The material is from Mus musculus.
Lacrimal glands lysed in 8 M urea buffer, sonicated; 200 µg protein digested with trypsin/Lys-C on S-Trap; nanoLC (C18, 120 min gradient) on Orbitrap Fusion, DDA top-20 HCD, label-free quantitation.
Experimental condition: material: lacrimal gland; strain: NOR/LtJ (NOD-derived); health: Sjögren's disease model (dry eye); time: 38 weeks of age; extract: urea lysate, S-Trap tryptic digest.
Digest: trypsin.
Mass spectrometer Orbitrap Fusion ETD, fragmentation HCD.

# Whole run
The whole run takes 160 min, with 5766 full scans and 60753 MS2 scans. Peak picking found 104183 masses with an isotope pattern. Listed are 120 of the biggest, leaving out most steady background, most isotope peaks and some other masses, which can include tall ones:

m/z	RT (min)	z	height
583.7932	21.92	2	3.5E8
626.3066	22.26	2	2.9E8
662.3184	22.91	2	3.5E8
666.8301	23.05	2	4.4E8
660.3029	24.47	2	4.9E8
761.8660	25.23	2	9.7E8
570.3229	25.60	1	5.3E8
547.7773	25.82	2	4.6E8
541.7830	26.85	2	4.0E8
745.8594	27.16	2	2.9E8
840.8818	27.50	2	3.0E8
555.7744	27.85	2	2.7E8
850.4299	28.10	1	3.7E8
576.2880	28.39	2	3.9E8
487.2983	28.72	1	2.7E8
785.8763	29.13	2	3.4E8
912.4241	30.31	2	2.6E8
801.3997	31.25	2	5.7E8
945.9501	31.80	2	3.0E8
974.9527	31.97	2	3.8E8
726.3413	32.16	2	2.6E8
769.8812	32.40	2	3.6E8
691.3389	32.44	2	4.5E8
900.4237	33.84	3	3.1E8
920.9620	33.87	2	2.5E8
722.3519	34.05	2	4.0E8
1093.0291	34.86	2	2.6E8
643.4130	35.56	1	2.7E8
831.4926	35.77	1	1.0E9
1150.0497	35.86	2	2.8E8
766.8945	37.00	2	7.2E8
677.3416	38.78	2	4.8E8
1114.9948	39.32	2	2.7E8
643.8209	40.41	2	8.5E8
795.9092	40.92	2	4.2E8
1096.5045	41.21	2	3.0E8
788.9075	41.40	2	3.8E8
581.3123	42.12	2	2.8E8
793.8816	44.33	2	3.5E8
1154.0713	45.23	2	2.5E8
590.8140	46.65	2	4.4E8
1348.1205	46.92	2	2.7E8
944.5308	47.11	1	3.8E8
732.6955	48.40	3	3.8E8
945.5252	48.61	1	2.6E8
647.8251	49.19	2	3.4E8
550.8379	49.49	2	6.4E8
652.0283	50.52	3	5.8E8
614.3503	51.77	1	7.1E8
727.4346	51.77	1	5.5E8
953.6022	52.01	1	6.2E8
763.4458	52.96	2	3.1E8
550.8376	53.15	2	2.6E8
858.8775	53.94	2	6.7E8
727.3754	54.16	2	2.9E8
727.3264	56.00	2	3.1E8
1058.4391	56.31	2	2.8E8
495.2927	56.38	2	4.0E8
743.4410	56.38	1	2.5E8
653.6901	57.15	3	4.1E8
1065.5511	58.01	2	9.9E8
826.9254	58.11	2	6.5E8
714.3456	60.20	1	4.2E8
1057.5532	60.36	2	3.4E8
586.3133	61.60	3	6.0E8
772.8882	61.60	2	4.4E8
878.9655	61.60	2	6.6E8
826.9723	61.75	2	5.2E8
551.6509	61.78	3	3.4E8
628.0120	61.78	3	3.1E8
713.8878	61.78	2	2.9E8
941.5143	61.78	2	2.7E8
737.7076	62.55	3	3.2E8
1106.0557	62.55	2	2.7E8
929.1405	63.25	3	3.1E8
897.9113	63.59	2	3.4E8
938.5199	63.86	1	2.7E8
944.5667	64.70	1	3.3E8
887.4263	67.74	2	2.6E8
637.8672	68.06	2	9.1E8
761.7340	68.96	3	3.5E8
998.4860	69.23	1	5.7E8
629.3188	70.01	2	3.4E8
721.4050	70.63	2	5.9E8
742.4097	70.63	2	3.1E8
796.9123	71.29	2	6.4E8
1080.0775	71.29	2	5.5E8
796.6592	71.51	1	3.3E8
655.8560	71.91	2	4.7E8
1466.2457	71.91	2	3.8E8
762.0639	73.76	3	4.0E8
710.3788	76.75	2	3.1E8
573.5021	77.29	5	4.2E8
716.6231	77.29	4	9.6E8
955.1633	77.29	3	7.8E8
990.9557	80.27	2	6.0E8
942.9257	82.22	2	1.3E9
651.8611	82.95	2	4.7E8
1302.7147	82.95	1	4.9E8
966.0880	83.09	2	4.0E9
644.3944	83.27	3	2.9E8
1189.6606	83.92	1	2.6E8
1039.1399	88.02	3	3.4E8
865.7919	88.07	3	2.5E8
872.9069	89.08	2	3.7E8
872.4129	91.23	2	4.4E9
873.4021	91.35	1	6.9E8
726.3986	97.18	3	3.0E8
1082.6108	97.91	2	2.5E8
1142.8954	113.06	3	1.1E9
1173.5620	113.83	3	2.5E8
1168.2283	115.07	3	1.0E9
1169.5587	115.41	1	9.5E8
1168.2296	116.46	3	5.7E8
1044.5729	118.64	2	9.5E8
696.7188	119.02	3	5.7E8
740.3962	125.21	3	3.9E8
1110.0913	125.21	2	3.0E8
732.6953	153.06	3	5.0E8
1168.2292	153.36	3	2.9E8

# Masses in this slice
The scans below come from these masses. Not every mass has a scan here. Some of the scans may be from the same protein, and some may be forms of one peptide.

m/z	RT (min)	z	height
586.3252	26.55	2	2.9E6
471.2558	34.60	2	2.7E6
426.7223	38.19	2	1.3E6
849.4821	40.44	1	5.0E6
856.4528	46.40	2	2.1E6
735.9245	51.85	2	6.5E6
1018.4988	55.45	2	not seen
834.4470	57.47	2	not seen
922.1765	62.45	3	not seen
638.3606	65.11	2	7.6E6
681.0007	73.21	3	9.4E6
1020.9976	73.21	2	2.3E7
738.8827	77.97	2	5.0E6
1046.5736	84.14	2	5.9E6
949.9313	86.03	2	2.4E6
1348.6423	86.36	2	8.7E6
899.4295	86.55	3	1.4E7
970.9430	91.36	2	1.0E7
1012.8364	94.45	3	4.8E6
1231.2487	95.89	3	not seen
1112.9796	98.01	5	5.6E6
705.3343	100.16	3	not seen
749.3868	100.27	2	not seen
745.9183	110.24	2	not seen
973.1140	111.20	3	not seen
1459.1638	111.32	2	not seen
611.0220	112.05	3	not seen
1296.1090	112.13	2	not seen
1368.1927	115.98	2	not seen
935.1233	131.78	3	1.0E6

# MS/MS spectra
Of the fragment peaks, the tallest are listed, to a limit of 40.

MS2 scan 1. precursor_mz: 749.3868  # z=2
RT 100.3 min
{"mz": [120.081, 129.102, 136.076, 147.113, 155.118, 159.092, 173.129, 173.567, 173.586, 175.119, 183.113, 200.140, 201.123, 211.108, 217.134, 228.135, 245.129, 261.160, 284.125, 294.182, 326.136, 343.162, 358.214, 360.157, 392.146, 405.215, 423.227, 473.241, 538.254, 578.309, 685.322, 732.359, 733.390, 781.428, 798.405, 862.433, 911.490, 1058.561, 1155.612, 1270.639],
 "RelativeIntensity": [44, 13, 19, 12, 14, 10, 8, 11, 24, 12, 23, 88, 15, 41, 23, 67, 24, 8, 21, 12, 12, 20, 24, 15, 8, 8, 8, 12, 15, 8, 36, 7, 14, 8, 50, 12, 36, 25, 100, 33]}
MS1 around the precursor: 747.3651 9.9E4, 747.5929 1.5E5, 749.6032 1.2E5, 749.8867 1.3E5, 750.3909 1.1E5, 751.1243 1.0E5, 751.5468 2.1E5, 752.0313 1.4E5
Putative peptide: NLDPFLLFDEFK
Estimated confidence: 99%
From: Pirin (Pir, Q9D711)
Assignments: 120.081 is immonium F, 129.102 is y1-18, 147.113 is y1, 200.140 is a2, 211.108 is b2-17, 217.134 is int(PF-28), 228.135 is b2, 245.129 is int(PF), 261.160 is int(FL), 294.182 is y2, 326.136 is b3-17, 343.162 is b3, 358.214 is int(PFL), 360.157 is int(DPF), 392.146 is int(FDE), 405.215 is y3-18, 423.227 is y3, 473.241 is int(LDPF), 538.254 is y4, 578.309 is y9^2, 685.322 is y5, 733.390 is int(PFLLFD), 798.405 is y6, 911.490 is y7, 1058.561 is y8, 1155.612 is y9, 1270.639 is y10

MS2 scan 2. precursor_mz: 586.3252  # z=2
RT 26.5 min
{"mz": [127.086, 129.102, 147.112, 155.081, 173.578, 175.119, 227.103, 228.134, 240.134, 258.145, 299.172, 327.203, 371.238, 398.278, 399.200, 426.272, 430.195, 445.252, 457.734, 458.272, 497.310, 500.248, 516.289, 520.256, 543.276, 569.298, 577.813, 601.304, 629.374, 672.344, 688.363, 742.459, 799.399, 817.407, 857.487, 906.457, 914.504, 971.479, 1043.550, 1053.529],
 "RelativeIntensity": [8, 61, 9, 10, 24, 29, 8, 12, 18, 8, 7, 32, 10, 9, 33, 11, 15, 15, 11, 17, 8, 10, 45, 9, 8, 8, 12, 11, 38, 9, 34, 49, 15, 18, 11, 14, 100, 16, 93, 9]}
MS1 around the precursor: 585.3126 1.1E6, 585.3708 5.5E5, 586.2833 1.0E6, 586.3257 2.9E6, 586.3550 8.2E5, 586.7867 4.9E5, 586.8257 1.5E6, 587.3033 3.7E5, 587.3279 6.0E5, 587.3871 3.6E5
Putative peptide: KEGDLLAAQAR
Estimated confidence: 99%
From: Prelamin-A/C (Lmna, P48678)
Assignments: 175.119 is y1, 240.134 is b2-18, 258.145 is b2, 430.195 is b4, 445.252 is y4, 516.289 is y5, 543.276 is b5, 577.813 is precursor-17^2, 629.374 is y6, 742.459 is y7, 857.487 is y8, 914.504 is y9, 1043.550 is y10

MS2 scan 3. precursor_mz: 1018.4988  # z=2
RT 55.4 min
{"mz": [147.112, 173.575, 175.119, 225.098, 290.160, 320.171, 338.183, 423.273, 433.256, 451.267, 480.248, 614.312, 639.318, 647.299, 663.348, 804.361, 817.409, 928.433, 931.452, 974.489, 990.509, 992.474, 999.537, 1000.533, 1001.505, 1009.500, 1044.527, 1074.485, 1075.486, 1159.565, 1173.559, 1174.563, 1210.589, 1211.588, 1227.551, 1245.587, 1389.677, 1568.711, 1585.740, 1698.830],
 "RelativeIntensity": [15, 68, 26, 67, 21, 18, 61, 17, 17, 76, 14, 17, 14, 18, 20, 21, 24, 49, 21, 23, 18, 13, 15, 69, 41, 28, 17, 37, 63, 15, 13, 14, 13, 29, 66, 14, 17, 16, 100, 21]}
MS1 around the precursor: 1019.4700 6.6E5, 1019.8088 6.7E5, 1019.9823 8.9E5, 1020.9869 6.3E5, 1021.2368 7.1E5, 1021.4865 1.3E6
Putative peptide: HSILPVDDDINGLNEEQK
Estimated confidence: 98%
From: Isovaleryl-CoA dehydrogenase, mitochondrial (Ivd, Q9JHI5)
Assignments: 147.112 is y1, 225.098 is b2, 320.171 is b3-18, 338.183 is b3, 423.273 is a4, 433.256 is b4-18, 451.267 is b4, 647.299 is y5, 817.409 is y7, 931.452 is y8, 992.474 is b9, 1009.500 is precursor-18^2, 1044.527 is y9, 1159.565 is y10, 1568.711 is y14-17, 1585.740 is y14, 1698.830 is y15

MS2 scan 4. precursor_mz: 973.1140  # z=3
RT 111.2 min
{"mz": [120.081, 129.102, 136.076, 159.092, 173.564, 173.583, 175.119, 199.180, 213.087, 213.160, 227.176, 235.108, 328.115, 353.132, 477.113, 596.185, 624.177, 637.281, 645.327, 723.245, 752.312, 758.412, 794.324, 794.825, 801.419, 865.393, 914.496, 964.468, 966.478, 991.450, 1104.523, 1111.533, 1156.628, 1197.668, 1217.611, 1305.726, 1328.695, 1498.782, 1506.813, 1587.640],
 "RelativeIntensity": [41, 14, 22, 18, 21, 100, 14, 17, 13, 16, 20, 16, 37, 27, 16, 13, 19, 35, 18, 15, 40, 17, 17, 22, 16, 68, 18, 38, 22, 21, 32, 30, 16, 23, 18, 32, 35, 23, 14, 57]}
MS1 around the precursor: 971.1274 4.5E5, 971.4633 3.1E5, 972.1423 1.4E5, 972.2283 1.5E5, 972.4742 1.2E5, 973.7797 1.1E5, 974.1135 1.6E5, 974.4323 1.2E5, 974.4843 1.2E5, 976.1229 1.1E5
Putative peptide: VADSSPFASELLIPDDC(mmts)FVLDNGLC(mmts)GK
Estimated confidence: 90%
From: Macrophage-capping protein (Capg, Q99LB4)
Assignments: 120.081 is immonium F, 129.102 is y1-18, 199.180 is int(LL-28), 213.087 is int(PD), 213.160 is int(VL), 227.176 is int(LL), 328.115 is int(PDD), 353.132 is y3, 477.113 is int(PDDC(mmts)), 637.281 is y6, 645.327 is int(PFASEL), 752.312 is y7, 794.324 is y14^2, 794.825 is y14^2 13C, 865.393 is y8, 964.468 is y9, 991.450 is b10, 1104.523 is b11, 1111.533 is y10, 1217.611 is b12, 1587.640 is y14

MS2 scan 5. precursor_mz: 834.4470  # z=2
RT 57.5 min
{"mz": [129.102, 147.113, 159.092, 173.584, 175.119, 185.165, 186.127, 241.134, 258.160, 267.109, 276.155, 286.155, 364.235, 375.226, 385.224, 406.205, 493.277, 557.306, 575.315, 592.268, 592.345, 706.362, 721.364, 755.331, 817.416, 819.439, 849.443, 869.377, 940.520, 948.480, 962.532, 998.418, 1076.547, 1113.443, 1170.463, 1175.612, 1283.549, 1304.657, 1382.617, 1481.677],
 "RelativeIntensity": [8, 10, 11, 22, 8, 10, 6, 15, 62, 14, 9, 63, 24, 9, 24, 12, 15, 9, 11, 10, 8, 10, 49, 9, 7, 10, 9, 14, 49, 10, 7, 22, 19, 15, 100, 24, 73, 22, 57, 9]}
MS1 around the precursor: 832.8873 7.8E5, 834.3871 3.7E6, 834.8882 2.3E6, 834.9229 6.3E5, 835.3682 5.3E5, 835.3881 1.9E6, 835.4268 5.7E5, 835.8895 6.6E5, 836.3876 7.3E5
Putative peptide: LLHEVQELTTEVEK
Estimated confidence: 99%
From: Dynactin subunit 2 (Dctn2, Q99KJ8)
Assignments: 129.102 is y1-18, 147.113 is y1, 276.155 is y2, 364.235 is b3, 375.226 is y3, 493.277 is b4, 592.345 is b5, 706.362 is y6, 721.364 is y12^2, 819.439 is y7, 849.443 is b7, 948.480 is y8, 962.532 is b8, 1076.547 is y9, 1175.612 is y10, 1304.657 is y11
Another precursor seems to contribute: WVVIGDENYGEGSSR [z=2] - 175.119 is y1, 286.155 is b2, 385.224 is b3, 406.205 is y4, 592.268 is y6, 755.331 is y7, 869.377 is y8, 998.418 is y9, 1113.443 is y10, 1170.463 is y11, 1283.549 is y12, 1382.617 is y13, 1481.677 is y14

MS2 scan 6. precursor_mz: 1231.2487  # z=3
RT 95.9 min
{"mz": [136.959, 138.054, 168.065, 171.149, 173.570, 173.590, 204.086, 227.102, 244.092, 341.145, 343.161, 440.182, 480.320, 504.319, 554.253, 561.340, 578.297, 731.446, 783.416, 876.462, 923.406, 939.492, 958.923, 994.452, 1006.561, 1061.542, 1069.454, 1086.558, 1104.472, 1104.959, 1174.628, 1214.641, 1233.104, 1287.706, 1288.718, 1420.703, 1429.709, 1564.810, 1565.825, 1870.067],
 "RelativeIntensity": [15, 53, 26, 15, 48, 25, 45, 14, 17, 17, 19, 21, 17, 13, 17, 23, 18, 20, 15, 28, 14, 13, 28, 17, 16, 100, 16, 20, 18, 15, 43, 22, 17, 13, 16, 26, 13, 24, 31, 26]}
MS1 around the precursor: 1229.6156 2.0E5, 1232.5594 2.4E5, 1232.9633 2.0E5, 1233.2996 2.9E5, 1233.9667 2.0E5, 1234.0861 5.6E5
Putative peptide: VVPENLGLQEGTHELC(mmts)YNAAC(mmts)ALIGQGQLTQAMK
Estimated confidence: 60%
From: Signal recognition particle subunit SRP72 (Srp72, F8VQC1), if the peptide is right
Assignments: 171.149 is a2, 341.145 is int(PEN), 578.297 is y5, 876.462 is y8, 1061.542 is y10, 1174.628 is y11, 1287.706 is y12, 1288.718 is y12 13C

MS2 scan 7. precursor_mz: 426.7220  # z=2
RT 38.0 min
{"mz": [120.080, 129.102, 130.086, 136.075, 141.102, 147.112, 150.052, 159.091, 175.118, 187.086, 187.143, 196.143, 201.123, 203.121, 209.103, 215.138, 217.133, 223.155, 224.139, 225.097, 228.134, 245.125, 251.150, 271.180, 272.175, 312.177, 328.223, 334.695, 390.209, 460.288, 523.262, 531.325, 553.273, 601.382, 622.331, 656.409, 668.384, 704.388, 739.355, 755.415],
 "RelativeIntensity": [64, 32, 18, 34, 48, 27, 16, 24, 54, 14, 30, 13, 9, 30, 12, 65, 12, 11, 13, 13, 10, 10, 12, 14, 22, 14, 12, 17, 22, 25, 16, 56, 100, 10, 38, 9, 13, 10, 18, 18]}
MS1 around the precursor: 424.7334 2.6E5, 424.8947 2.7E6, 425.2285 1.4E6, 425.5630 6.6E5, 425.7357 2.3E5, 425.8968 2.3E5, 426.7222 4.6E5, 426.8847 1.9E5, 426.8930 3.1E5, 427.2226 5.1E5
Putative peptide: LWYGTGR
Estimated confidence: 95%
From: Carbohydrate sulfotransferase 1 (Chst1, Q9EQC0)
Assignments: 136.075 is immonium Y, 159.091 is immonium W, 175.118 is y1, 272.175 is a2, 390.209 is y4, 553.273 is y5, 739.355 is y6

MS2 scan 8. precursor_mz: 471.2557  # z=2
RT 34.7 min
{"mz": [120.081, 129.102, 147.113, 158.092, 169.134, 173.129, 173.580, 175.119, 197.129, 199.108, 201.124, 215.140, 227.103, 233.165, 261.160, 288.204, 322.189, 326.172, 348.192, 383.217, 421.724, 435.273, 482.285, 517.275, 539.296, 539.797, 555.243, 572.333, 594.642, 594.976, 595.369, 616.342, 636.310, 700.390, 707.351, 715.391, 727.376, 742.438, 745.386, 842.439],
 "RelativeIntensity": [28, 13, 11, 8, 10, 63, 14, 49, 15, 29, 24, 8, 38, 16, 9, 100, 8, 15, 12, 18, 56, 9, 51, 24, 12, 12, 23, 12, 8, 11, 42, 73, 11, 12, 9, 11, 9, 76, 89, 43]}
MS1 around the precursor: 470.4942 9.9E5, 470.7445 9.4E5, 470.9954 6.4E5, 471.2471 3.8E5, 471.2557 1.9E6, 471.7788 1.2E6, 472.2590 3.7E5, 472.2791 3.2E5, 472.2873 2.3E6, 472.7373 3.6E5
Putative peptide: VPEVNDLR
Estimated confidence: 99%
From: Carbohydrate sulfotransferase 1 (Chst1, Q9EQC0)
Assignments: 158.092 is y1-17, 169.134 is a2, 175.119 is y1, 197.129 is b2, 199.108 is int(PE-28), 227.103 is int(PE), 288.204 is y2, 326.172 is b3, 421.724 is y7^2, 517.275 is y4, 555.243 is int(PEVND), 616.342 is y5, 727.376 is y6-18, 745.386 is y6, 842.439 is y7

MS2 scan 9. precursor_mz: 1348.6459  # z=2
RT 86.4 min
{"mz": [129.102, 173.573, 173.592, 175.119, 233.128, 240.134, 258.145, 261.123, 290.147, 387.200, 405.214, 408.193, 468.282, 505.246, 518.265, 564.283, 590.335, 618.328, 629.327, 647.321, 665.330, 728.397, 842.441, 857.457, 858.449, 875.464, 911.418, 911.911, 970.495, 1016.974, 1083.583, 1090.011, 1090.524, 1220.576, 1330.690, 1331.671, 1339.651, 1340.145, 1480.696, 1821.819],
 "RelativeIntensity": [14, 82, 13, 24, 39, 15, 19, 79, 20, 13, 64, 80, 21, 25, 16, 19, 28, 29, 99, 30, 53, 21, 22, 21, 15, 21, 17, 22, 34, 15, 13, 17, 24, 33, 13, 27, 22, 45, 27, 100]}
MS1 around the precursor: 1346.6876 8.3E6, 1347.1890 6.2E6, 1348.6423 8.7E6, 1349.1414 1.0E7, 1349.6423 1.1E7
Putative peptide: EKPYFPIPEDC(mmts)TFIQNVPLEDR
Estimated confidence: 99%
From: Heterogeneous nuclear ribonucleoprotein U (Hnrnpu, Q8VEK3)
Assignments: 175.119 is y1, 233.128 is int(PY-28), 240.134 is b2-18, 258.145 is b2, 261.123 is int(PY), 290.147 is y2, 408.193 is int(PYF), 505.246 is int(PYFP), 518.265 is b4, 618.328 is int(PYFPI), 629.327 is y5, 647.321 is b5-18, 665.330 is b5, 728.397 is y6, 842.441 is y7, 857.457 is b7-18, 858.449 is b7-17, 875.464 is b7, 911.418 is y15^2, 911.911 is y15^2 13C, 970.495 is y8, 1083.583 is y9, 1090.011 is y18^2, 1339.651 is precursor-18^2, 1340.145 is precursor-17^2, 1480.696 is y12, 1821.819 is y15

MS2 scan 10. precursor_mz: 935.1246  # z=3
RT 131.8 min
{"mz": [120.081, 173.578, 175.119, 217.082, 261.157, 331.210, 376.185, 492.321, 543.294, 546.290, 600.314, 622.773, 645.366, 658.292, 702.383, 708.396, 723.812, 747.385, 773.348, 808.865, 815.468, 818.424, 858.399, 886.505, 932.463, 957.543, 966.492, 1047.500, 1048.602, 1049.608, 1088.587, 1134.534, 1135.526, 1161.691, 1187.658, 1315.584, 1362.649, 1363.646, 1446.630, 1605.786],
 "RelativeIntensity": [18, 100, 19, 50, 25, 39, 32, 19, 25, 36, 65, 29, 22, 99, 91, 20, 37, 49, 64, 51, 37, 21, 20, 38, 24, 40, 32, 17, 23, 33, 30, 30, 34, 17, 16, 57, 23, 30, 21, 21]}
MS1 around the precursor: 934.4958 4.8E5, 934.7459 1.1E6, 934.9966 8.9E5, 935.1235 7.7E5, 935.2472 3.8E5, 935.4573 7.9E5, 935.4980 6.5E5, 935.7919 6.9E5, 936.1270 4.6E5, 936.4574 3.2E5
Putative peptide: LPGEGAALADAC(mmts)EAMVAVMAALGVAVDGGK
Estimated confidence: 90%
From: Phosphoribosylformylglycinamidine synthase (Pfas, Q5SUR0)
Assignments: 261.157 is y3, 376.185 is y4, 546.290 is y6, 645.366 is y7, 702.383 is y8, 815.468 is y9, 886.505 is y10, 957.543 is y11, 966.492 is b11, 1088.587 is y12, 1187.658 is y13, 1315.584 is b14, 1446.630 is b15

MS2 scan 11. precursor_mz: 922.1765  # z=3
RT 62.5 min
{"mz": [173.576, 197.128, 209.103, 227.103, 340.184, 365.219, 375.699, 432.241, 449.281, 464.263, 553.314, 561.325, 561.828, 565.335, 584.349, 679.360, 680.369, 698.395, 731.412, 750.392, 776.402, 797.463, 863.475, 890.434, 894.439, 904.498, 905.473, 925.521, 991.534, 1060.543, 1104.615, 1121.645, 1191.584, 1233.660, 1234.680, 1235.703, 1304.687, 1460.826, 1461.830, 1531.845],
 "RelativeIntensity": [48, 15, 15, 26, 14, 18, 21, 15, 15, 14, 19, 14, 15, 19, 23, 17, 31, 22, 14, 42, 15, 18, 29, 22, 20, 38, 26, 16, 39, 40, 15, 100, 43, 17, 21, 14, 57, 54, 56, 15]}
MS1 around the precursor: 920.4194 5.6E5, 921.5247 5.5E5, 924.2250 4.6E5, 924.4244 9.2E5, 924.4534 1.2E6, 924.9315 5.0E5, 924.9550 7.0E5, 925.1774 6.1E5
Putative peptide: HAAALSQALQLEAPELPVQVNPSKPR
Estimated confidence: 99%
From: Selenoprotein H (Selenoh, Q3UQA7)
Assignments: 197.128 is int(PV), 209.103 is b2, 227.103 is int(PE), 340.184 is b7^2, 375.699 is b8^2, 432.241 is b9^2, 464.263 is b5, 561.325 is y10^2, 561.828 is y10^2 13C, 584.349 is y5, 679.360 is b7, 698.395 is y6, 750.392 is b8, 797.463 is y7, 863.475 is b9, 925.521 is y8, 991.534 is b10, 1104.615 is b11, 1121.645 is y10, 1233.660 is b12, 1234.680 is y23-17^2, 1304.687 is b13, 1460.826 is y13, 1461.830 is y13 13C

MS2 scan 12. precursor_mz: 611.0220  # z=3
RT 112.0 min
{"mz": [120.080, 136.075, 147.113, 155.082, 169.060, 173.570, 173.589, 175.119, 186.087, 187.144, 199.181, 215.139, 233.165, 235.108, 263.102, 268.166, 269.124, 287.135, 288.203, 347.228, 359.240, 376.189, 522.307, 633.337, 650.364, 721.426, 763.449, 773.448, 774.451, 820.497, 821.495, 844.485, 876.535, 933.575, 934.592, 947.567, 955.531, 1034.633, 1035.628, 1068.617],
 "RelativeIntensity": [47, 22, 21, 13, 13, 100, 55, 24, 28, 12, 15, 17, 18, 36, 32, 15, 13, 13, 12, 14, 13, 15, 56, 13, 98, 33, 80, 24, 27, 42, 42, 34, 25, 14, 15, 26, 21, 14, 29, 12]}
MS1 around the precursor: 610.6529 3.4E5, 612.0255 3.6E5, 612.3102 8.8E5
Putative peptide: GPLVFLEQALIQYALR
Estimated confidence: 99%
From: Serine--tRNA ligase, cytoplasmic (Sars1, P26638)
Assignments: 120.080 is immonium F, 136.075 is immonium Y, 155.082 is b2, 175.119 is y1, 235.108 is int(YA), 268.166 is b3, 288.203 is y2, 359.240 is y3, 522.307 is y4, 633.337 is y5-17, 650.364 is y5, 763.449 is y6, 773.448 is y13-18^2, 876.535 is y7, 947.567 is y8, 955.531 is b9, 1068.617 is b10
Another precursor seems to contribute: GQTLVVQFTVK [z=2] - 147.113 is y1, 186.087 is b2, 287.135 is b3, 347.228 is y3, 721.426 is y6, 820.497 is y7, 933.575 is y8, 1034.633 is y9

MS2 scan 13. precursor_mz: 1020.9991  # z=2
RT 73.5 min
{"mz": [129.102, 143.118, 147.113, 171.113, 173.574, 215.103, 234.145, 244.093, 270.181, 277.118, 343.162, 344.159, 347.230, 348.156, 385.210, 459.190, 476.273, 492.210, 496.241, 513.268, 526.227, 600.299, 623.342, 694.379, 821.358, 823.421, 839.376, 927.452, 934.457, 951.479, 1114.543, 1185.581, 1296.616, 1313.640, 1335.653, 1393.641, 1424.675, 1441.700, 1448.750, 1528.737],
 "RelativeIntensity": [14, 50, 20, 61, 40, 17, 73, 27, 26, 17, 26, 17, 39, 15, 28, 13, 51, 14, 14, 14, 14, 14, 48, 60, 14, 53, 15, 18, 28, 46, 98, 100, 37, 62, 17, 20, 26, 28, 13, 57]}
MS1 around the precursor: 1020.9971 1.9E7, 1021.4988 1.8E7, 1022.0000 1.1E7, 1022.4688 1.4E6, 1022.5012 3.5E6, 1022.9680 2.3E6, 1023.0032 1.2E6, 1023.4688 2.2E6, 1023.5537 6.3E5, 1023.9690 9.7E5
Putative peptide: GIVDQSQQAYQEAFEISK
Estimated confidence: 99%
From: 14-3-3 protein zeta/delta (Ywhaz, P63101)
Assignments: 129.102 is y1-18, 143.118 is a2, 147.113 is y1, 171.113 is b2, 215.103 is int(VD), 234.145 is y2, 244.093 is int(DQ), 270.181 is b3, 277.118 is int(FE), 343.162 is int(VDQ), 344.159 is int(QSQ), 347.230 is y3, 348.156 is int(EAF), 385.210 is b4, 476.273 is y4, 492.210 is int(AYQE), 496.241 is b5-17, 513.268 is b5, 600.299 is b6, 623.342 is y5, 694.379 is y6, 823.421 is y7, 927.452 is b9, 934.457 is y8-17, 951.479 is y8, 1114.543 is y9, 1185.581 is y10, 1296.616 is y11-17, 1313.640 is y11, 1424.675 is y12-17, 1441.700 is y12, 1528.737 is y13

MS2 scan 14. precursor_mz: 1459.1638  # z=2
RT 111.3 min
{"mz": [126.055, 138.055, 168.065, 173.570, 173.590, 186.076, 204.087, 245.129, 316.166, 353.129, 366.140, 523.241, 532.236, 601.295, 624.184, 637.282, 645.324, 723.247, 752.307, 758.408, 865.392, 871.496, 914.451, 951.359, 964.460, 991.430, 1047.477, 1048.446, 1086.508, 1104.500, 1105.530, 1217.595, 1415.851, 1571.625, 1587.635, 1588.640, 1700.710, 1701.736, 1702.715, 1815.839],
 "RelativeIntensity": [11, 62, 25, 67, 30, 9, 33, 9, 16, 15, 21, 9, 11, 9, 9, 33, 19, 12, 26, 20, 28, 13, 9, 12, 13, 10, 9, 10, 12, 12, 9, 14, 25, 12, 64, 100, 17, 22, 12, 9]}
The same neutral mass as scan 4, in a different charge state and at about the same time. Recurring here: scan 4's b11, b12, y3, y6, y7, y8, y9 and y14.
Putative peptide: VADSSPFASELLIPDDC(mmts)FVLDNGLC(mmts)GK
Estimated confidence: 90%
From: Macrophage-capping protein (Capg, Q99LB4)
Assignments: 316.166 is int(PFA), 353.129 is y3, 523.241 is y5, 624.184 is int(PDDC(mmts)F), 637.282 is y6, 645.324 is int(PFASEL), 723.247 is int(PDDC(mmts)FV), 752.307 is y7, 865.392 is y8, 964.460 is y9, 991.430 is b10, 1086.508 is b11-18, 1104.500 is b11, 1217.595 is b12, 1587.635 is y14, 1588.640 is y14 13C, 1700.710 is y15

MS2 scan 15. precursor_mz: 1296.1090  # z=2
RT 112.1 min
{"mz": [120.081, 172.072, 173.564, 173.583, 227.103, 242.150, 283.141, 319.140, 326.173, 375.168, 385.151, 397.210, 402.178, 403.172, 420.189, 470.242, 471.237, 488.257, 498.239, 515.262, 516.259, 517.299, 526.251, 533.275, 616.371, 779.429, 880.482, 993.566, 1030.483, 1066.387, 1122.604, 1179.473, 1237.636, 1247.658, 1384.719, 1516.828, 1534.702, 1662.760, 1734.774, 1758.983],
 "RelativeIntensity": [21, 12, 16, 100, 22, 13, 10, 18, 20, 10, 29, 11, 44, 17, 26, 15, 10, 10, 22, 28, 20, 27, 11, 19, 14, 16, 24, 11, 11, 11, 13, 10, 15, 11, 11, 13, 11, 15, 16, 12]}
Putative peptide: GNFTLPEVAEC(mmts)FDEITYVELQK
Estimated confidence: 99%
From: Heterogeneous nuclear ribonucleoprotein U (Hnrnpu, Q8VEK3)
Assignments: 120.081 is immonium F, 172.072 is b2, 227.103 is int(PE), 242.150 is int(LQ), 319.140 is b3, 326.173 is int(PEV), 397.210 is int(PEVA), 402.178 is b4-18, 420.189 is b4, 515.262 is b5-18, 517.299 is y4, 526.251 is int(PEVAE), 533.275 is b5, 616.371 is y5, 779.429 is y6, 880.482 is y7, 993.566 is y8, 1122.604 is y9, 1237.636 is y10, 1384.719 is y11, 1662.760 is y13

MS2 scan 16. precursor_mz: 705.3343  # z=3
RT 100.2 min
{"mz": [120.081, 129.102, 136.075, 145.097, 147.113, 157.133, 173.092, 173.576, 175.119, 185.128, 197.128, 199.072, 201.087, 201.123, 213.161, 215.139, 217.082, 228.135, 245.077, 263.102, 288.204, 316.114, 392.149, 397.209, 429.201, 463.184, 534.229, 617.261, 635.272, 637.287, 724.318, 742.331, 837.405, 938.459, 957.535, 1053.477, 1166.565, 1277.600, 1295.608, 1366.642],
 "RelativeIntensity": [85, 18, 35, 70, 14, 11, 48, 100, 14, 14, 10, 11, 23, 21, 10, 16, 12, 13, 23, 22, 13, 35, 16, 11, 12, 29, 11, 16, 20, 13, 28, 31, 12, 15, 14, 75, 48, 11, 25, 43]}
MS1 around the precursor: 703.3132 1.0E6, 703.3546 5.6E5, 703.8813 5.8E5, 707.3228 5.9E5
Putative peptide: TAFDEAIAELDTLSE(-h2o)ESYK
Estimated confidence: 25%
Other possibilities: TAFDEAIAELDTLSEE(-h2o)SYK (25%); TAFDEAIAELDT(-h2o)LSEESYK (20%); TAFDEAIAELDTLS(-h2o)EESYK (15%)
From: 14-3-3 protein zeta/delta (Ywhaz, P63101)
Assignments under the best match: 120.081 is immonium F, 129.102 is y1-18, 136.075 is immonium Y, 145.097 is a2, 147.113 is y1, 157.133 is int(AI-28), 173.092 is b2, 185.128 is int(AI), 197.128 is int(TL-18), 199.072 is int(SE(-h2o)), 201.087 is int(EA), 201.123 is int(LS), 215.139 is int(TL), 217.082 is int(DT), 245.077 is int(DE), 263.102 is int(FD), 316.114 is int(DEA), 392.149 is int(FDE), 397.209 is y3, 429.201 is int(DEAI), 463.184 is int(AFDE), 617.261 is b6-18, 635.272 is b6, 637.287 is y5, 724.318 is y6, 837.405 is y7, 938.459 is y8, 1053.477 is y9, 1166.565 is y10, 1277.600 is b12, 1295.608 is y11, 1366.642 is y12

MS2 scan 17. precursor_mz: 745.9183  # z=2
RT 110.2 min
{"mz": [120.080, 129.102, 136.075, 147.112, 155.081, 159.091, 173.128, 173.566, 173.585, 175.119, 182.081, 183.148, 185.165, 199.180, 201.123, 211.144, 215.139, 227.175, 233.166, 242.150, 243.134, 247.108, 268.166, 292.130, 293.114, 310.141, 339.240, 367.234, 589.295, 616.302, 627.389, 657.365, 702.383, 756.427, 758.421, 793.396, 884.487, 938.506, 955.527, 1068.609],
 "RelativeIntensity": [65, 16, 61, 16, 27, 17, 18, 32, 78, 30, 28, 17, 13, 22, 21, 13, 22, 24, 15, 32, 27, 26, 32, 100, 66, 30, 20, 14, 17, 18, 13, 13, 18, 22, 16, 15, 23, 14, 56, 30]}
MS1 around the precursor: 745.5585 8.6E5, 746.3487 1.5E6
Compared with scan 12, the neutral mass is about 340.22 Da lighter. Shared peaks include scan 12's b2, b3, b9 and b10. Moved by the same mass: scan 12's y4 to 182.081 (y1 here), y5 to 310.141 (y2 here).
Putative peptide: GPLVFLEQALIQY
Estimated confidence: 99%
From: Serine--tRNA ligase, cytoplasmic (Sars1, P26638)
Assignments: 120.080 is immonium F, 136.075 is immonium Y, 155.081 is b2, 182.081 is y1, 183.148 is int(PL-28), 199.180 is int(LI-28), 211.144 is int(PL), 215.139 is int(LE-28), 227.175 is int(LI), 242.150 is int(IQ), 243.134 is int(LE), 268.166 is b3, 292.130 is y2-18, 293.114 is y2-17, 310.141 is y2, 339.240 is a4, 367.234 is b4, 627.389 is b6, 756.427 is b7, 884.487 is b8, 938.506 is b9-17, 955.527 is b9, 1068.609 is b10

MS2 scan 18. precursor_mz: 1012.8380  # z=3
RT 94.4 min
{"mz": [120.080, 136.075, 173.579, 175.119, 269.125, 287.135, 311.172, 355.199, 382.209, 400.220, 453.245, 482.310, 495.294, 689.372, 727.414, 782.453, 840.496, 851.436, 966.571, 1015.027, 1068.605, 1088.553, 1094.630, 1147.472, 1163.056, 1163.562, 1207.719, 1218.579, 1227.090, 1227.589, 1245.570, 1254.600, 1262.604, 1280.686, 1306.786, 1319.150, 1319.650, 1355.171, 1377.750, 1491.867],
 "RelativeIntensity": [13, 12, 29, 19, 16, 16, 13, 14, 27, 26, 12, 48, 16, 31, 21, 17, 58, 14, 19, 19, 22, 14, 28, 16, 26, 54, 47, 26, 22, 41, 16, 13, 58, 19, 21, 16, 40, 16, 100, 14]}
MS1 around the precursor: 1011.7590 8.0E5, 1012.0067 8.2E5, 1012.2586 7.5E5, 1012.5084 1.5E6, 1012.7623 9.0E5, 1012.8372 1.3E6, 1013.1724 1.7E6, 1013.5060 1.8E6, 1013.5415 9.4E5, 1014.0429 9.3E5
Putative peptide: LGGTALAQC(mmts)FSQLGEHPPDLDLPENLVR
Estimated confidence: 90%
From: Phosphoribosylformylglycinamidine synthase (Pfas, Q5SUR0)
Assignments: 120.080 is immonium F, 175.119 is y1, 287.135 is int(GGTA), 311.172 is b4-18, 355.199 is y6-18^2, 382.209 is b5-18, 400.220 is b5, 495.294 is b6-18, 689.372 is y12^2, 727.414 is y6, 840.496 is y7, 1015.027 is y18^2, 1068.605 is y9, 1088.553 is y19^2, 1163.056 is y20^2, 1163.562 is y20^2 13C, 1218.579 is y21-17^2, 1227.090 is y21^2, 1227.589 is y21^2 13C, 1262.604 is y22^2, 1280.686 is y11, 1319.150 is y23^2, 1319.650 is y23^2 13C, 1377.750 is y12

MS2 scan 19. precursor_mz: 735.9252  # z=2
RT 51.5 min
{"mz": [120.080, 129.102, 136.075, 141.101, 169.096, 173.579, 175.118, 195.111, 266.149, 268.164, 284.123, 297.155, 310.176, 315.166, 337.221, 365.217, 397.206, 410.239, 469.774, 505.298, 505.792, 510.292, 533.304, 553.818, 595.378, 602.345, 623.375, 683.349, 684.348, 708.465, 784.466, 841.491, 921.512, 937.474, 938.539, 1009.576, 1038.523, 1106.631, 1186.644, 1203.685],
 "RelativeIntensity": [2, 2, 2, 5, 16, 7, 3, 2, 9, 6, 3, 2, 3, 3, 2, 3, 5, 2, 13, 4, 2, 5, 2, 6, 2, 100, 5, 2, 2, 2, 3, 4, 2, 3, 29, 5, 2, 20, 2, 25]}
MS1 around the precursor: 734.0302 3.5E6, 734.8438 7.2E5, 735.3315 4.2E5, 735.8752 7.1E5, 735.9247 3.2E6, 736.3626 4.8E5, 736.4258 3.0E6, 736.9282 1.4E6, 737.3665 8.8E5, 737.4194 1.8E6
Putative peptide: PAVPPAPGPGQLTLR
Estimated confidence: 99%
From: Synaptic vesicle membrane protein VAT-1 homolog (Vat1, Q62465)
Assignments: 141.101 is a2, 169.096 is b2, 175.118 is y1, 195.111 is int(PP), 266.149 is int(PPA), 268.164 is b3, 337.221 is a4, 365.217 is b4, 469.774 is y9^2, 505.298 is y10^2, 533.304 is b6, 553.818 is y11^2, 602.345 is y12^2, 784.466 is y7, 841.491 is y8, 921.512 is y9-17, 938.539 is y9, 1009.576 is y10, 1106.631 is y11, 1186.644 is y12-17, 1203.685 is y12

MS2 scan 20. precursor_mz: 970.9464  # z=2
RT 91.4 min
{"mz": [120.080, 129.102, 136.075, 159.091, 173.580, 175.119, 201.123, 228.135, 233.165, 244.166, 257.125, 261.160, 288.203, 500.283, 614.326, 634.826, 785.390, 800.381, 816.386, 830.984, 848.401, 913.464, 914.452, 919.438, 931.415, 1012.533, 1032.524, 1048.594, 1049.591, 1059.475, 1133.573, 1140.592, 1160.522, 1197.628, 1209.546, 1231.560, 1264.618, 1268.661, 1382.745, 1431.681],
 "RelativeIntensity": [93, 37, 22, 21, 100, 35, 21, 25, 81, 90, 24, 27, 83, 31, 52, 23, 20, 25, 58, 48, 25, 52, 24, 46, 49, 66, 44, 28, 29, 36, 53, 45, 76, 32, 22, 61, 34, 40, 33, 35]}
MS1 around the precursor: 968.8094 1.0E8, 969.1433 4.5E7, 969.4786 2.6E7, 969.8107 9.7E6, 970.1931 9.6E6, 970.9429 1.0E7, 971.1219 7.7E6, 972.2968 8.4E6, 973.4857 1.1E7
Putative peptide: FLDGDEMTLADC(mmts)NLLPK
Estimated confidence: 90%
From: Chloride intracellular channel protein 4 (Clic4, Q9QYB1)
Assignments: 120.080 is immonium F, 129.102 is y1-18, 233.165 is a2, 244.166 is y2, 261.160 is b2, 848.401 is y7, 919.438 is y8, 1032.524 is y9, 1133.573 is y10, 1264.618 is y11
Another precursor seems to contribute: KPSETQELVQQVLSLATQDSDNPDLR [z=3] - 175.119 is y1, 288.203 is y2, 500.283 is y4, 614.326 is y5, 800.381 is b7, 816.386 is y7, 913.464 is b8, 931.415 is y8, 1012.533 is b9, 1059.475 is y9, 1140.592 is b10, 1160.522 is y10, 1231.560 is y11, 1431.681 is y13

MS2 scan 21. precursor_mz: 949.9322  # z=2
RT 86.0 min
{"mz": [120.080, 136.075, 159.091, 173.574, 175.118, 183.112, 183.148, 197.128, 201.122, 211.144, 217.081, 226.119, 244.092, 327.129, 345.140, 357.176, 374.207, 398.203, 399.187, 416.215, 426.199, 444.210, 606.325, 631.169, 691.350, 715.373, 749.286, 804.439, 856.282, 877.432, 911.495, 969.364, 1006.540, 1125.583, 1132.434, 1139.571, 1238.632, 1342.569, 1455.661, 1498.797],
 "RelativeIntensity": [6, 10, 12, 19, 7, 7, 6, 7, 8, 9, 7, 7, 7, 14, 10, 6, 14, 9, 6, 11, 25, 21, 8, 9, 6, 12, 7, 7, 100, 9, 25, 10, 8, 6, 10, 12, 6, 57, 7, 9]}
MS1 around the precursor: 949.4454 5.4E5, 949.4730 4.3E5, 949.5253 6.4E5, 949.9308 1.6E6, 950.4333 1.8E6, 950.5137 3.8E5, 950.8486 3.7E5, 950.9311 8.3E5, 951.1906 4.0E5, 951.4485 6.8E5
Putative peptide: AGDTVIPLYIPQC(mmts)GEC(mmts)K
Estimated confidence: 99%
From: Alcohol dehydrogenase class-3 (Adh5, P28474)
Assignments: 136.075 is immonium Y, 183.112 is int(TV-18), 183.148 is int(IP-28), 201.122 is int(TV), 211.144 is int(IP), 217.081 is int(DT), 226.119 is int(PQ), 244.092 is b3, 327.129 is b4-18, 345.140 is b4, 374.207 is int(PLY), 416.215 is a5, 426.199 is b5-18, 444.210 is b5, 631.169 is y5, 856.282 is y7, 969.364 is y8, 1132.434 is y9, 1342.569 is y11, 1455.661 is y12

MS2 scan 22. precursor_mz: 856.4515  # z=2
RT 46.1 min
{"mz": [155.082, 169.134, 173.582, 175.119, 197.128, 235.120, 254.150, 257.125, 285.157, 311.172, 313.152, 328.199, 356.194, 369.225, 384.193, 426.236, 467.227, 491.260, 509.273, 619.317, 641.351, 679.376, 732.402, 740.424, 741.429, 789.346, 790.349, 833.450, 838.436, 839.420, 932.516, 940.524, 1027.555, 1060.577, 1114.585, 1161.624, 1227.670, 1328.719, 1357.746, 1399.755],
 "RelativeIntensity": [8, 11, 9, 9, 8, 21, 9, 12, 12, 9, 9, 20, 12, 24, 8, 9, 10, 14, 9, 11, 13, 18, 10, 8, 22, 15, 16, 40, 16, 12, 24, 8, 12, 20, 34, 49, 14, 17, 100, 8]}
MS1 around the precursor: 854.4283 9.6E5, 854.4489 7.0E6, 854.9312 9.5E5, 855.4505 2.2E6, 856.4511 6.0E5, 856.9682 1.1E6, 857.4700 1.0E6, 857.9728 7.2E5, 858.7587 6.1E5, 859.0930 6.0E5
Putative peptide: PGSAATISSSASNIVPPR
Estimated confidence: 99%
From: Signal recognition particle subunit SRP72 (Srp72, F8VQC1)
Assignments: 155.082 is b2, 175.119 is y1, 285.157 is a4, 313.152 is b4, 369.225 is y3, 467.227 is b6-18, 940.524 is y9, 1027.555 is y10, 1114.585 is y11, 1227.670 is y12, 1328.719 is y13, 1399.755 is y14

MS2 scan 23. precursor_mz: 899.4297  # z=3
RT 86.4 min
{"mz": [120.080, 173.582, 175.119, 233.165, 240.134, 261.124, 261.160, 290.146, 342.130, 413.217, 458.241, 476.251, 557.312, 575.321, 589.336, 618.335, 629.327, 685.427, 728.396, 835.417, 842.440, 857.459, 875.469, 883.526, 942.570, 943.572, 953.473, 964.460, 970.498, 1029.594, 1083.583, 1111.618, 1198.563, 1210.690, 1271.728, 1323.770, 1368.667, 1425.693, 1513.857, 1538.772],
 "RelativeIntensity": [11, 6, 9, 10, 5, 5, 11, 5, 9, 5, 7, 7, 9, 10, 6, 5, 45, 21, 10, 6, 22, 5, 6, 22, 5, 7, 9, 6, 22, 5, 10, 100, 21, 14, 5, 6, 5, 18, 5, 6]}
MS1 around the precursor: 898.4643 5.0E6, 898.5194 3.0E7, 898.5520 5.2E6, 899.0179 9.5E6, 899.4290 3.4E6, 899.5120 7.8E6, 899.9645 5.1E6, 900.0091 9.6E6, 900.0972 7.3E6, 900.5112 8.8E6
The same neutral mass as scan 9, at another charge and at about the same time. Shared peaks include that scan's b7, y1, y2, y5, y6, y7, y8 and y9.
Putative peptide: EKPYFPIPEDC(mmts)TFIQNVPLEDR
Estimated confidence: 90%
From: Heterogeneous nuclear ribonucleoprotein U (Hnrnpu, Q8VEK3)
Assignments: 120.080 is immonium F, 175.119 is y1, 240.134 is b2-18, 290.146 is y2, 342.130 is int(PED), 618.335 is int(PYFPI), 629.327 is y5, 728.396 is y6, 842.440 is y7, 857.459 is b7-18, 875.469 is b7, 953.473 is y8-17, 970.498 is y8, 1083.583 is y9
Another precursor seems to contribute: GISAFLVPMPTPGLTLGK [z=2] - 476.251 is b5, 589.336 is b6, 685.427 is y7, 883.526 is y9, 1111.618 is y11, 1210.690 is y12, 1323.770 is y13

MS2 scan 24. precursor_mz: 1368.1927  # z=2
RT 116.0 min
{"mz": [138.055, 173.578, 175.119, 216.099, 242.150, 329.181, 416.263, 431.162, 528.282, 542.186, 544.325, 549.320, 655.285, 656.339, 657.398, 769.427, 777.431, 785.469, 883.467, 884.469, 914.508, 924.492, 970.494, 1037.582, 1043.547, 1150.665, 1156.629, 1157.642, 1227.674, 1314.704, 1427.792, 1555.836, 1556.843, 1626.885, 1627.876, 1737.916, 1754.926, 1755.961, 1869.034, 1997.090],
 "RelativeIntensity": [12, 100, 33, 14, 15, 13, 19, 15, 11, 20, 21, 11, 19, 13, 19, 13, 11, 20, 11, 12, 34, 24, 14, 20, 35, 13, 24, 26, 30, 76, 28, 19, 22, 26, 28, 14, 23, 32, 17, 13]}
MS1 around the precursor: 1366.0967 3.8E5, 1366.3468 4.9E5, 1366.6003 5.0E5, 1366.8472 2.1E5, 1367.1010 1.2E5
Putative peptide: YC(mmts)VQLSQIQAQISALEEQLQQIR
Estimated confidence: 99%
From: Keratin, type I cytoskeletal 10 (KRT10, P13645, Homo sapiens) (or a close relative), a common contaminant
Assignments: 175.119 is y1, 216.099 is int(SQ), 242.150 is int(QL), 329.181 is int(QLS), 416.263 is y3, 544.325 is y4, 657.398 is y5, 769.427 is y13-18^2, 785.469 is y6, 914.508 is y7, 1043.547 is y8, 1156.629 is y9, 1157.642 is y9 13C, 1227.674 is y10, 1314.704 is y11, 1427.792 is y12, 1555.836 is y13, 1556.843 is y13 13C, 1626.885 is y14, 1627.876 is y14 13C, 1737.916 is y15-17, 1754.926 is y15

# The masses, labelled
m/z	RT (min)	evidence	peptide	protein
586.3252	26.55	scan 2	KEGDLLAAQAR	Lmna
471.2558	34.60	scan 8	VPEVNDLR	Chst1
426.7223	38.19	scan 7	LWYGTGR	Chst1
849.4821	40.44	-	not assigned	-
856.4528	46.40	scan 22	PGSAATISSSASNIVPPR	Srp72
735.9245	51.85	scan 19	PAVPPAPGPGQLTLR	Vat1
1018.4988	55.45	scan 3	HSILPVDDDINGLNEEQK	Ivd
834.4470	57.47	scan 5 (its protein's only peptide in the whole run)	LLHEVQELTTEVEK	Dctn2 (rests on one peptide)
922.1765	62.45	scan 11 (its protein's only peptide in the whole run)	HAAALSQALQLEAPELPVQVNPSKPR	Selenoh (rests on one peptide)
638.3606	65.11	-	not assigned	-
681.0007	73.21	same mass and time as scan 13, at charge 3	GIVDQSQQAYQEAFEISK	Ywhaz
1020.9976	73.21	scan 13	GIVDQSQQAYQEAFEISK	Ywhaz
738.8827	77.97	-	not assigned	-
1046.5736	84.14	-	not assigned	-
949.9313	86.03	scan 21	AGDTVIPLYIPQC(mmts)GEC(mmts)K	Adh5
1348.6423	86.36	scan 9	EKPYFPIPEDC(mmts)TFIQNVPLEDR	Hnrnpu
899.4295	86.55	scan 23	EKPYFPIPEDC(mmts)TFIQNVPLEDR	Hnrnpu
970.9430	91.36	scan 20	FLDGDEMTLADC(mmts)NLLPK	Clic4
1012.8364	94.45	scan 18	LGGTALAQC(mmts)FSQLGEHPPDLDLPENLVR	Pfas
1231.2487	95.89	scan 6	VVPENLGLQEGTHELC(mmts)YNAAC(mmts)ALIGQGQLTQAMK (uncertain)	Srp72, if the peptide is right
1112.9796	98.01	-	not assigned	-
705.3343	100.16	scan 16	TAFDEAIAELDTLSE(-h2o)ESYK (site uncertain)	Ywhaz
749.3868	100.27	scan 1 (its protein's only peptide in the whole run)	NLDPFLLFDEFK	Pir (rests on one peptide)
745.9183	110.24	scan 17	GPLVFLEQALIQY	Sars1
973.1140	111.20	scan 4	VADSSPFASELLIPDDC(mmts)FVLDNGLC(mmts)GK	Capg
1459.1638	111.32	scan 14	VADSSPFASELLIPDDC(mmts)FVLDNGLC(mmts)GK	Capg
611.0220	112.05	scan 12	GPLVFLEQALIQYALR	Sars1
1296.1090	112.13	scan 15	GNFTLPEVAEC(mmts)FDEITYVELQK	Hnrnpu
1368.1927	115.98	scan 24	YC(mmts)VQLSQIQAQISALEEQLQQIR	KRT10 of Homo sapiens (or a close relative), a contaminant
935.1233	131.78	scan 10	LPGEGAALADAC(mmts)EAMVAVMAALGVAVDGGK	Pfas

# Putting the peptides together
- Scans 7 and 8: 2 peptides of Carbohydrate sulfotransferase 1 (Chst1, Q9EQC0). These scans cover residues 210-217 and 256-262 of its 411 residues.
- Scans 9, 15 and 23: 2 peptides of Heterogeneous nuclear ribonucleoprotein U (Hnrnpu, Q8VEK3). These scans cover residues 439-460 and 614-635 of its 800 residues.
- Scans 10 and 18: 2 peptides of Phosphoribosylformylglycinamidine synthase (Pfas, Q5SUR0). These scans cover residues 773-802 and 862-889 of its 1337 residues.
- Scans 12 and 17: 2 peptides of Serine--tRNA ligase, cytoplasmic (Sars1, P26638). These scans cover residues 198-213 of its 512 residues.
- Scans 13 and 16: 2 peptides of 14-3-3 protein zeta/delta (Ywhaz, P63101). These scans cover residues 140-157 and 194-212 of its 245 residues.